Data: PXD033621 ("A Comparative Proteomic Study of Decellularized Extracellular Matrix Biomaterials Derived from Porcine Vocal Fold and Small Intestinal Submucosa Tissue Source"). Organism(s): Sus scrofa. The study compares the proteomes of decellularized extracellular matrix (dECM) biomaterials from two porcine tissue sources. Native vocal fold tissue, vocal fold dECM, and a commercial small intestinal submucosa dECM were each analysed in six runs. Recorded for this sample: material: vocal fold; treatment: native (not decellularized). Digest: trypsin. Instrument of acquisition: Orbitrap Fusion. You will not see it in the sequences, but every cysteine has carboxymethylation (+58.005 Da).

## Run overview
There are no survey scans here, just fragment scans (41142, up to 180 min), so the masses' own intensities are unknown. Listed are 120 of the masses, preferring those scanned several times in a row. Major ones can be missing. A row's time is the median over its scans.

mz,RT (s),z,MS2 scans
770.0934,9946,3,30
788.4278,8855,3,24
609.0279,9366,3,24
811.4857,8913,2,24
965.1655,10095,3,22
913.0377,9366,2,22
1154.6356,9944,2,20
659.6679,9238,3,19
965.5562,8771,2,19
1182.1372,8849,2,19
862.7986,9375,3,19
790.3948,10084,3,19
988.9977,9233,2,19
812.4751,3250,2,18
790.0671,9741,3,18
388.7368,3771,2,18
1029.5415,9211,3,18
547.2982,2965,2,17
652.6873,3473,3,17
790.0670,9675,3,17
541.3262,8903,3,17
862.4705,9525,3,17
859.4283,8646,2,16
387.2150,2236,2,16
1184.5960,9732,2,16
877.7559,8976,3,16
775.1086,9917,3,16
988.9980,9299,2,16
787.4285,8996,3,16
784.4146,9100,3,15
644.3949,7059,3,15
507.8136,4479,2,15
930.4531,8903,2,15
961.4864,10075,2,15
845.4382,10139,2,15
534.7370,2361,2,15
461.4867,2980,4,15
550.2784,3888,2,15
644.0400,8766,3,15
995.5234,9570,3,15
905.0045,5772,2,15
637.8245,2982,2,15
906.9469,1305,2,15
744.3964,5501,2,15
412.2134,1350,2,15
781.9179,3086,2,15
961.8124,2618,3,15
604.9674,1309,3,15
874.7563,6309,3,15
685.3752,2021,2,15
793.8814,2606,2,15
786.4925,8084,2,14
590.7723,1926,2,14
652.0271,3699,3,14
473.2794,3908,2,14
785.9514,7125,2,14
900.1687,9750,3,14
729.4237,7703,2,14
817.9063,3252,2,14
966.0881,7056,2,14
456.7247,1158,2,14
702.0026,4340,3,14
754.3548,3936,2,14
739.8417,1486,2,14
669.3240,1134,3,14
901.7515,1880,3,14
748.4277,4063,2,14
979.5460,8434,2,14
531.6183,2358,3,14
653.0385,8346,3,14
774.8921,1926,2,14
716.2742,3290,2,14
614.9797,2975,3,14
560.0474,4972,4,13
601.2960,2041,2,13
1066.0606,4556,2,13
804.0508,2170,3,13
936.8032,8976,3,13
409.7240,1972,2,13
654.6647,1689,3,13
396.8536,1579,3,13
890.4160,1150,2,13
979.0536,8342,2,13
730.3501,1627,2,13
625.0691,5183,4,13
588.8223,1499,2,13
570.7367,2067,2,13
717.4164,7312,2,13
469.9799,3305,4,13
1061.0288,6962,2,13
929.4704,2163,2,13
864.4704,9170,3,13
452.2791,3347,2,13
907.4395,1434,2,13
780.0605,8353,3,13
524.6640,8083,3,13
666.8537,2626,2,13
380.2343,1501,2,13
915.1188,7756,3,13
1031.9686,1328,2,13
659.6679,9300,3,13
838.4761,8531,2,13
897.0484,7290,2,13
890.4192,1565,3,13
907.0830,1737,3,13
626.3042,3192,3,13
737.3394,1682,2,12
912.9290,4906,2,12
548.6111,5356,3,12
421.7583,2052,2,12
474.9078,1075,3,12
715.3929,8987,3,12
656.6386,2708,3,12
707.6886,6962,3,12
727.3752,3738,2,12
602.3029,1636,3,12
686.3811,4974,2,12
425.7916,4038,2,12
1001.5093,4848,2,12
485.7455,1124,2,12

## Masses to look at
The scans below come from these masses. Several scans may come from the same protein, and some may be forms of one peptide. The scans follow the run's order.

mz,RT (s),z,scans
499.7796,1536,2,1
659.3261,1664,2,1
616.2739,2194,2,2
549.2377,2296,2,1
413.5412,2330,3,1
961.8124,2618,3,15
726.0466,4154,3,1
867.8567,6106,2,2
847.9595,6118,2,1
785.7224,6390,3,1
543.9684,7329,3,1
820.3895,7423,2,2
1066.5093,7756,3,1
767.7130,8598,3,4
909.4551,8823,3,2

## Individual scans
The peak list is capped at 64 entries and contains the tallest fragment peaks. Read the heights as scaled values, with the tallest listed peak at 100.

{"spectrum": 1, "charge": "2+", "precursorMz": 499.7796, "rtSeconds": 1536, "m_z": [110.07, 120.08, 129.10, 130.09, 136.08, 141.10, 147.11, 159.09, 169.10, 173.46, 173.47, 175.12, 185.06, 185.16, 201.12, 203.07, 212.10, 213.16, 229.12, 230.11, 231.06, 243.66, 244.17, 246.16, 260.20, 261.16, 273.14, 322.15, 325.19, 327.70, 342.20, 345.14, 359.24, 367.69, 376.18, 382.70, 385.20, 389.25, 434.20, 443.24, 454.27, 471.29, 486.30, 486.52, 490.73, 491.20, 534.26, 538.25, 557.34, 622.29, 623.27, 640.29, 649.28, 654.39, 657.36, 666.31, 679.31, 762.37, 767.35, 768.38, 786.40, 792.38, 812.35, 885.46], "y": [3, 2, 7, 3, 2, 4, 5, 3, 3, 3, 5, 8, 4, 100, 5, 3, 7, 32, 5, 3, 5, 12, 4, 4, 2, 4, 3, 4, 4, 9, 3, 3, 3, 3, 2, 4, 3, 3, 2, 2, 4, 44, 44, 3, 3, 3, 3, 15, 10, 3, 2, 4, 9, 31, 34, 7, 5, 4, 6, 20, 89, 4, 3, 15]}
Proposed sequence: IVEGEPNLK (confidence 99%)
From: Polymeric immunoglobulin receptor (Q9N2H7)
Fragment ions: {"y1 +K": 147.11, "y2 +L": 260.20, "y4 +PN": 471.29, "y6 +GE": 657.36, "y7 +E": 786.40, "y8 +V": 885.46, "y8++": 443.24, "b2 +IV": 213.16, "b3 +E": 342.20, "y1-H2O": 129.10, "y1-NH3": 130.09, "y4-NH3": 454.27, "y7-H2O": 768.38, "a2": 185.16, "int. VE-CO": 201.12, "int. PN": 212.10, "int. VE": 229.12, "int. PNL": 325.19}

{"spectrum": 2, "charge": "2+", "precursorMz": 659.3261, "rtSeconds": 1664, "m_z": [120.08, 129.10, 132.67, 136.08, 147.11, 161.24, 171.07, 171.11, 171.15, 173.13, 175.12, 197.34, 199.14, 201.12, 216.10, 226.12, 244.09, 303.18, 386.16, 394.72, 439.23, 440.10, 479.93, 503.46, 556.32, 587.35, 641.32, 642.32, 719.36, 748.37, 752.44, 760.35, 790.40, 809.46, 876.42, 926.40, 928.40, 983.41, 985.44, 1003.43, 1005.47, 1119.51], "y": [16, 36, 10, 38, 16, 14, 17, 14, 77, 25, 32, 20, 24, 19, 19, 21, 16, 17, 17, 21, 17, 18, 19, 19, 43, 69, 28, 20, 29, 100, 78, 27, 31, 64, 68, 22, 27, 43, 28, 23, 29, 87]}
Proposed sequence: VVNEQCPTITR (confidence 99%)
From: Adipocyte enhancer-binding protein 1 (AEBP1, A0A8D1M1E4)
Fragment ions: {"y1 +R": 175.12, "y5": 587.35, "y6 +C": 748.37, "y7 +Q": 876.42, "y8 +E": 1005.47, "y9 +N": 1119.51, "b2 +VV": 199.14, "a2": 171.15}

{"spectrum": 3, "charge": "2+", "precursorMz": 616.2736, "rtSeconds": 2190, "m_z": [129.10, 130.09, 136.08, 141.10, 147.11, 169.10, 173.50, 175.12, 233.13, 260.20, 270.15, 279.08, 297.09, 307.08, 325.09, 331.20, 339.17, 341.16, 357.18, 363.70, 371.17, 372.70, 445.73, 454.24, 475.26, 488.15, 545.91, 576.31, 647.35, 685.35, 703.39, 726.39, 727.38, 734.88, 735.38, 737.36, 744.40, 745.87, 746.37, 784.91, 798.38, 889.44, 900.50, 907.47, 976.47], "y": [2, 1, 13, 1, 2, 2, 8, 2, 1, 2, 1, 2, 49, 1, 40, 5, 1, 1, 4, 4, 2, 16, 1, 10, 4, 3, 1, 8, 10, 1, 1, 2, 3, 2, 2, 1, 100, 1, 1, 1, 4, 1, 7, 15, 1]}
Proposed sequence: CYYPATSVNR (confidence 99%)
From: Polymeric immunoglobulin receptor (Q9N2H7)
Fragment ions: {"y1 +R": 175.12, "y4 +SVN": 475.26, "y5 +T": 576.31, "y6 +A": 647.35, "y7 +P": 744.40, "y7++": 372.70, "y8 +Y": 907.47, "y8++": 454.24, "b2 +CY": 325.09, "b3 +Y": 488.15, "y7-H2O": 726.39, "y7-NH3": 727.38, "y7-H2O++": 363.70, "y8-NH3++": 445.73, "b2-H2O": 307.08, "a2": 297.09, "int. PA-CO": 141.10, "int. PA": 169.10, "int. PAT": 270.15, "int. PATS": 357.18, "imm. Y": 136.08}

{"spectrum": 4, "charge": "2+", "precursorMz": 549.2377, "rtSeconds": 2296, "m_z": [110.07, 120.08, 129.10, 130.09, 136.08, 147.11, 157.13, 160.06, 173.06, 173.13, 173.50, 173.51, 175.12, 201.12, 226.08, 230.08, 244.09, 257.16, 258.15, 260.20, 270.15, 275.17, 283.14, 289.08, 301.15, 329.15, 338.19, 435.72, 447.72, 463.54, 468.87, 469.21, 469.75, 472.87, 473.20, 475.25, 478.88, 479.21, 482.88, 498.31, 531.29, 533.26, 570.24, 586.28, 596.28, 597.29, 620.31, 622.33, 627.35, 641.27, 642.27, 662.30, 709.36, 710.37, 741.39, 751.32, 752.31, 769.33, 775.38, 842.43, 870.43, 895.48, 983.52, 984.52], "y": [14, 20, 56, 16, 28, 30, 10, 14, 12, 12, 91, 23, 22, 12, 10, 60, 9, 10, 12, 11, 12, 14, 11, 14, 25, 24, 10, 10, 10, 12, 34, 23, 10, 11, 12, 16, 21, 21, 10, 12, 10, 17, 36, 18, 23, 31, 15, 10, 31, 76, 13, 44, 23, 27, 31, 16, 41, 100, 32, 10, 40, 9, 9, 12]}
Proposed sequence: DGGVQACFSR (confidence 99%)
From: G protein subunit alpha i3 (GNAI3, A0A8D1FMS7)
Fragment ions: {"y1 +R": 175.12, "y4 +CFS": 570.24, "y5 +A": 641.27, "y6 +Q": 769.33, "b2 +DG": 173.06, "b3 +G": 230.08, "b4 +V": 329.15, "y6-H2O": 751.32, "y6-NH3": 752.31, "a4": 301.15, "imm. F": 120.08}

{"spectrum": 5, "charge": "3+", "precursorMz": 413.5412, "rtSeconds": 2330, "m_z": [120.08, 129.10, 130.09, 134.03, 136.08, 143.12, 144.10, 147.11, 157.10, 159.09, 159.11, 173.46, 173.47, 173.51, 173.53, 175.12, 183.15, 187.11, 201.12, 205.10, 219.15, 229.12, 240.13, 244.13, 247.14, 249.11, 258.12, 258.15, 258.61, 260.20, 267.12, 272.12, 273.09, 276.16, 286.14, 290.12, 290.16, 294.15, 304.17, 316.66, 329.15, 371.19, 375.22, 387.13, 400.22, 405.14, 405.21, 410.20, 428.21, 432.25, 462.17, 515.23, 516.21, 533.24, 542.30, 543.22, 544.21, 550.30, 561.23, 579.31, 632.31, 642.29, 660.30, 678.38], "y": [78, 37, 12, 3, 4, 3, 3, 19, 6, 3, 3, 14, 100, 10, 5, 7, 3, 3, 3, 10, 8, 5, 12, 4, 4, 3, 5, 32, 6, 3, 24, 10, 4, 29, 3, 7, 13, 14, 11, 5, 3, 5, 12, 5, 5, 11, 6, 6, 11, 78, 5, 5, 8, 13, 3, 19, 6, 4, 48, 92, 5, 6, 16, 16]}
Proposed sequence: CKDGVVFGVEK (confidence 99%)
From: Proteasome subunit alpha type (PSMA3, A0A8D1FZC6)
Fragment ions: {"y1 +K": 147.11, "y2 +E": 276.16, "y3 +V": 375.22, "y4 +G": 432.25, "y5 +F": 579.31, "y5++": 290.16, "y6 +V": 678.38, "b2 +CK": 290.12, "b3 +D": 405.14, "b4 +G": 462.17, "b5 +V": 561.23, "b6 +V": 660.30, "y1-H2O": 129.10, "y1-NH3": 130.09, "y2-H2O": 258.15, "b2-NH3": 273.09, "b3-H2O": 387.13, "b5-H2O": 543.22, "b5-NH3": 544.21, "b6-H2O": 642.29, "a1": 134.03, "a5": 533.24, "a6": 632.31, "int. GV": 157.10, "int. VE-CO": 201.12, "int. FG": 205.10, "int. VF-CO": 219.15, "int. VE": 229.12, "int. KD": 244.13, "int. VF": 247.14, "int. DGV": 272.12, "int. GVE": 286.14, "int. VFG": 304.17, "int. KDGV": 400.22, "imm. F": 120.08}

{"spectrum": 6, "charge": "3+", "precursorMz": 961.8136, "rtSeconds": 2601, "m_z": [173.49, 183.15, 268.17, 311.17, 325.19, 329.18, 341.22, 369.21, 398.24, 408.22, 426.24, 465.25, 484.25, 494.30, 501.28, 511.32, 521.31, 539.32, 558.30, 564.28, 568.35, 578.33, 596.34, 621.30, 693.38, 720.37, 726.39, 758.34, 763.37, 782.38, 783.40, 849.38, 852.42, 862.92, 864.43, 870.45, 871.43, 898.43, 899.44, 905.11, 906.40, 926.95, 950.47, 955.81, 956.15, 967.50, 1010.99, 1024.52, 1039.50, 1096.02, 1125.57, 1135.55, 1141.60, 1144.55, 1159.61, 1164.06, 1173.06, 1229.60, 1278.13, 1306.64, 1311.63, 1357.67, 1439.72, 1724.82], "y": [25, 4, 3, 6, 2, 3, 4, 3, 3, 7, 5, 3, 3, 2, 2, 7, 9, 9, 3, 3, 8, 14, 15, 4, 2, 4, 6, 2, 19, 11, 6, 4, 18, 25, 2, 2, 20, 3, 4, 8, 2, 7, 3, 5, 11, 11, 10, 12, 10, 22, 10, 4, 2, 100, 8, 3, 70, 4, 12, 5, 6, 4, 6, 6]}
Proposed sequence: no reliable match

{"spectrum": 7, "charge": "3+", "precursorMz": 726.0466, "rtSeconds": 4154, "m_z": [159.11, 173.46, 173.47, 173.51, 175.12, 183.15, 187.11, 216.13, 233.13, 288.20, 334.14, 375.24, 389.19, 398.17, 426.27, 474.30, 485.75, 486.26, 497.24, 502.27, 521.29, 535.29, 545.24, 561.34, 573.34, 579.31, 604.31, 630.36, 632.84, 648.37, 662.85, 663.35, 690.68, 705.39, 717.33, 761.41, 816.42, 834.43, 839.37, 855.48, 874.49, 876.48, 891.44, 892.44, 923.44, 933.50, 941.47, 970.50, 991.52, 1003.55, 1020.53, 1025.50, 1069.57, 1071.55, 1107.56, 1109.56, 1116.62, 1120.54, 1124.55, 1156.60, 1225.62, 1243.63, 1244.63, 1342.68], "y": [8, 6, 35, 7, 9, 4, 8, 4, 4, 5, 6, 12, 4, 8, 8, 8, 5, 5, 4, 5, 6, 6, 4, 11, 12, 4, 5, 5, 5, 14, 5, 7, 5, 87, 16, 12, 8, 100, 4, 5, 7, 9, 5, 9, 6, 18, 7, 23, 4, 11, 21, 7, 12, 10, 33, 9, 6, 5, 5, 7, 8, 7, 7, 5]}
Proposed sequence: KSPIFGPQDVSSVEGSSVSIR (confidence 99%)
From: Polymeric immunoglobulin receptor (Q9N2H7)
Fragment ions: {"y1 +R": 175.12, "y2 +I": 288.20, "y3 +S": 375.24, "y4 +V": 474.30, "y5 +S": 561.34, "y6 +S": 648.37, "y7 +G": 705.39, "y8 +E": 834.43, "y9 +V": 933.50, "y10 +S": 1020.53, "y11 +S": 1107.56, "b2 +KS": 216.13, "b4 +PI": 426.27, "b5 +F": 573.34, "b6 +G": 630.36, "b8 +PQ": 855.48, "b9 +D": 970.50, "b9++": 485.75, "b10 +V": 1069.57, "b10++": 535.29, "b11 +S": 1156.60, "b12 +S": 1243.63, "y8-H2O": 816.42, "b12-H2O": 1225.62, "b13-H2O++": 662.85, "b18-H2O++": 892.44, "int. VS-CO": 159.11, "int. VS": 187.11, "int. GPQD": 398.17, "b9++ iso1": 486.26, "b13-H2O++ iso1": 663.35, "b12 iso1": 1244.63}

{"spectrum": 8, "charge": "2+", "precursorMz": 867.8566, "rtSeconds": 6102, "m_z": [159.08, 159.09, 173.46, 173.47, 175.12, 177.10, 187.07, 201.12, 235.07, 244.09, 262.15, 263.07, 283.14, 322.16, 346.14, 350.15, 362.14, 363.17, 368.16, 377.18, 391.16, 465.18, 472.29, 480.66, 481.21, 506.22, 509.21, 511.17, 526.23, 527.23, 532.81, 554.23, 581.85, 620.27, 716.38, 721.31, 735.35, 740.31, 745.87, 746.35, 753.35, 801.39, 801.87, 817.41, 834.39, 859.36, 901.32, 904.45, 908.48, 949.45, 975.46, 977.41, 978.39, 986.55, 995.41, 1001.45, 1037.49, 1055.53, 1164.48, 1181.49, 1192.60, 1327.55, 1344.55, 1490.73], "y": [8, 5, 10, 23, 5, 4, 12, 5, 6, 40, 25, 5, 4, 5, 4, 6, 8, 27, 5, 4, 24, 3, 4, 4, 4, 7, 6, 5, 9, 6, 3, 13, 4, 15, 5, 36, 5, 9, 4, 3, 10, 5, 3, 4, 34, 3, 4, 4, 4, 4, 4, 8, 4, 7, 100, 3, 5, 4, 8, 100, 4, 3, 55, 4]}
Proposed sequence: DAGFYWCLTNEDSR (confidence 99%)
From: Polymeric immunoglobulin receptor (Q9N2H7)
Fragment ions: {"y1 +R": 175.12, "y2 +S": 262.15, "y3 +D": 377.18, "y4 +E": 506.22, "y5 +N": 620.27, "y6 +T": 721.31, "y7 +L": 834.39, "y8 +C": 995.41, "y9 +W": 1181.49, "y10 +Y": 1344.55, "b2 +DA": 187.07, "b3 +G": 244.09, "b4 +F": 391.16, "b5 +Y": 554.23, "b6 +W": 740.31, "b7 +C": 901.32, "y8-H2O": 977.41, "y8-NH3": 978.39, "y9-NH3": 1164.48, "a2": 159.08, "a4": 363.17, "a5": 526.23, "int. YW-CO": 322.16, "int. YW": 350.15, "int. GFY": 368.16, "int. YWC": 511.17, "imm. W": 159.09}

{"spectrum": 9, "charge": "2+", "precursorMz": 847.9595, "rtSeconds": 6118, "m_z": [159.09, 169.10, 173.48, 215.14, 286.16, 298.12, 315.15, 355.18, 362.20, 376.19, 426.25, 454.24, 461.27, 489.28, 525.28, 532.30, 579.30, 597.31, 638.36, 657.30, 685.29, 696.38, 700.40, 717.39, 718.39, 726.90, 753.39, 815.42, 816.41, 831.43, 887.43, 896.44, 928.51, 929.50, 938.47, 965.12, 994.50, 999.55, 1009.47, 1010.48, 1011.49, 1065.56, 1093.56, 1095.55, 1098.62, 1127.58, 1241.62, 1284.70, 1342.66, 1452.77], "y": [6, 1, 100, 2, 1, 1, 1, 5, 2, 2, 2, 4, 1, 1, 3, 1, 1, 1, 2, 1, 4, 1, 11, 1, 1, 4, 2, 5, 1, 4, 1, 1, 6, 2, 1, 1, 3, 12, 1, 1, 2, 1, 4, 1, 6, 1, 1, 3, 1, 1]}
Proposed sequence: EIPAWVALDPAAVNTK (confidence 99%)
From: MHC class I-like antigen recognition-like domain-containing protein (A0A8D1EEC8)
Fragment ions: {"y3 +NTK": 362.20, "y4 +V": 461.27, "y5 +A": 532.30, "y7 +PA": 700.40, "y8 +D": 815.42, "y9 +L": 928.51, "y10 +A": 999.55, "y11 +V": 1098.62, "y12 +W": 1284.70, "y14++ +PA": 726.90, "b5": 597.31, "b6 +V": 696.38, "y14-NH3++": 718.39, "b5-H2O": 579.30, "a2": 215.14, "int. PAW": 355.18, "int. PAWV": 454.24, "int. PAWVA": 525.28, "imm. W": 159.09}

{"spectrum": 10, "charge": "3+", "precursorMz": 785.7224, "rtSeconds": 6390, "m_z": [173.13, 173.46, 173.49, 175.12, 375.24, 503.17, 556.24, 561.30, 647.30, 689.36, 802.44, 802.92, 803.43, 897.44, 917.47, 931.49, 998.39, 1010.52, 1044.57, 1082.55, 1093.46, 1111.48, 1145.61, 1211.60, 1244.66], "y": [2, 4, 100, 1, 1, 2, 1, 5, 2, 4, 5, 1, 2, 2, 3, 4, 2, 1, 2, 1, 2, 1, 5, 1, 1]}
Proposed sequence: TTFGGSCSAQLVTLELQGESLR (confidence 90%)
From: Lysosome-associated membrane glycoprotein 1 (LAMP1, A0A8D1DTS3)
Fragment ions: {"y1 +R": 175.12, "y3 +SL": 375.24, "y5 +GE": 561.30, "y6 +Q": 689.36, "y7 +L": 802.44, "y8 +E": 931.49, "y9 +L": 1044.57, "y10 +T": 1145.61, "b10": 998.39, "b11 +L": 1111.48, "b11-H2O": 1093.46}

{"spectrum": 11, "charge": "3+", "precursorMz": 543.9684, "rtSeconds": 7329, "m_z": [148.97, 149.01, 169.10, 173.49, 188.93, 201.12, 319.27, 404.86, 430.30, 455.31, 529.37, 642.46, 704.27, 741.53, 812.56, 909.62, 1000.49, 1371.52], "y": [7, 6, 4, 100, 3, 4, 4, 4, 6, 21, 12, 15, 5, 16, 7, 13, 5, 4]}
Proposed sequence: NSGTCLSPAVIVGLLK (confidence 90%)
From: D-3-phosphoglycerate dehydrogenase (PHGDH, A5GFY8)
Fragment ions: {"y4": 430.30, "y5 +V": 529.37, "y6 +I": 642.46, "y7 +V": 741.53, "y8 +A": 812.56, "y9 +P": 909.62, "y9++": 455.31, "int. PA": 169.10, "int. LS": 201.12}

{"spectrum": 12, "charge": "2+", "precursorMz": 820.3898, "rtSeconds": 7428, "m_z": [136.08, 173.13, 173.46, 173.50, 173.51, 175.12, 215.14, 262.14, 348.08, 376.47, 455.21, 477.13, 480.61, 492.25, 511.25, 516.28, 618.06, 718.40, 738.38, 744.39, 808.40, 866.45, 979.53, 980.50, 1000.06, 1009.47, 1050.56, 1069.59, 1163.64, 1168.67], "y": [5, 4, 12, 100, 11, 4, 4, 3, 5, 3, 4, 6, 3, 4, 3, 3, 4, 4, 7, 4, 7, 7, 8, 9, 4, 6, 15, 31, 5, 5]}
Proposed sequence: CGEEIAIQFVDMVK (confidence 99%)
From: D-3-phosphoglycerate dehydrogenase (PHGDH, A5GFY8)
Fragment ions: {"y4": 492.25, "y6 +FV": 738.38, "y7 +Q": 866.45, "y8 +I": 979.53, "y9 +A": 1050.56, "y10 +I": 1163.64, "b3 +CGE": 348.08, "b4 +E": 477.13}

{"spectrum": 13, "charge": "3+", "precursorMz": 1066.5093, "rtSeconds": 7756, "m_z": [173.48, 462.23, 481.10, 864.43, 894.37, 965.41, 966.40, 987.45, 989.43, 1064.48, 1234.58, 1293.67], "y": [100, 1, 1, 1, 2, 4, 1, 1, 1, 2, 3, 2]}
Proposed sequence: WLSAASTFPVYDPASGAELGLVADCGVSEAR (confidence 60%); or another sequence or form (confidence 40%)
From: Succinate-semialdehyde dehydrogenase (A0A8D1H8T6), if the peptide is right
Fragment ions: {"y4": 462.23, "y8": 894.37, "y9 +A": 965.41, "y10 +V": 1064.48, "y12 +GL": 1234.58, "b8": 864.43}

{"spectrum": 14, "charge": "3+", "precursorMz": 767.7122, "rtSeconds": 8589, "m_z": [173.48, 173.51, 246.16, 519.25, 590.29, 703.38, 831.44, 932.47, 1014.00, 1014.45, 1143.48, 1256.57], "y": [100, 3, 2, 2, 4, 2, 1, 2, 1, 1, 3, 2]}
Proposed sequence: FPEDGPELEEILTQLASADAR (confidence 90%)
From: Dipeptidyl peptidase 3 (DPP3, A0A8D1Y2W8)
Fragment ions: {"y2 +AR": 246.16, "y5 +SAD": 519.25, "y6 +A": 590.29, "y7 +L": 703.38, "y8 +Q": 831.44, "y9 +T": 932.47, "b9": 1014.45, "b10 +E": 1143.48, "b11 +I": 1256.57}

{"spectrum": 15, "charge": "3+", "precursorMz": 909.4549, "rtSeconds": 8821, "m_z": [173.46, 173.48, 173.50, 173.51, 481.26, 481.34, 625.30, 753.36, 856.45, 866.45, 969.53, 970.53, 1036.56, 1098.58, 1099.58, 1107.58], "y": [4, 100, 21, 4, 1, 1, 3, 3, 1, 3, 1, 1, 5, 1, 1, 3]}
Proposed sequence: LEGSEVQLLEYEASAAGLIQSFSER (confidence 90%)
From: Dipeptidyl peptidase 3 (DPP3, A0A8D1Y2W8)
Fragment ions: {"y5": 625.30, "y6 +Q": 753.36, "y7 +I": 866.45, "y9 +GL": 1036.56, "y10 +A": 1107.58, "b8": 856.45, "b9 +L": 969.53, "b10 +E": 1098.58, "y8-H2O++": 481.26, "b9 iso1": 970.53}

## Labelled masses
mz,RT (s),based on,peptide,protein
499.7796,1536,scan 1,IVEGEPNLK,Polymeric immunoglobulin receptor (Q9N2H7)
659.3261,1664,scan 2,VVNEQCPTITR,AEBP1
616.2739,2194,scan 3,CYYPATSVNR,Polymeric immunoglobulin receptor (Q9N2H7)
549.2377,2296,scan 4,DGGVQACFSR,GNAI3
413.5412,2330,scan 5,CKDGVVFGVEK,PSMA3
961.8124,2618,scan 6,unassigned,-
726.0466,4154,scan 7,KSPIFGPQDVSSVEGSSVSIR,Polymeric immunoglobulin receptor (Q9N2H7)
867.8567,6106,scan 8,DAGFYWCLTNEDSR,Polymeric immunoglobulin receptor (Q9N2H7)
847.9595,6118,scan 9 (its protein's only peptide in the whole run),EIPAWVALDPAAVNTK,MHC class I-like antigen recognition-like domain-containing protein (A0A8D1EEC8) (rests on one peptide)
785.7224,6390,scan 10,TTFGGSCSAQLVTLELQGESLR,LAMP1
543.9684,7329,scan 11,NSGTCLSPAVIVGLLK,PHGDH
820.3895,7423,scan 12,CGEEIAIQFVDMVK,PHGDH
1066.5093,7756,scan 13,WLSAASTFPVYDPASGAELGLVADCGVSEAR (uncertain),"Succinate-semialdehyde dehydrogenase (A0A8D1H8T6), if the peptide is right"
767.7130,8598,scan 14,FPEDGPELEEILTQLASADAR,DPP3
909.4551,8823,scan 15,LEGSEVQLLEYEASAAGLIQSFSER,DPP3

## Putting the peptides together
- Scans 1, 3, 7 and 8: 4 peptides of Polymeric immunoglobulin receptor (Q9N2H7). These scans cover residues 19-49, 430-443 and 452-460 of its 758 residues.
- Scans 11 and 12: 2 peptides of D-3-phosphoglycerate dehydrogenase (PHGDH, A5GFY8). These scans cover residues 295-308 and 365-380 of its 533 residues.
- Scans 14 and 15: 2 peptides of Dipeptidyl peptidase 3 (DPP3, A0A8D1Y2W8). These scans cover residues 699-744 of its 757 residues.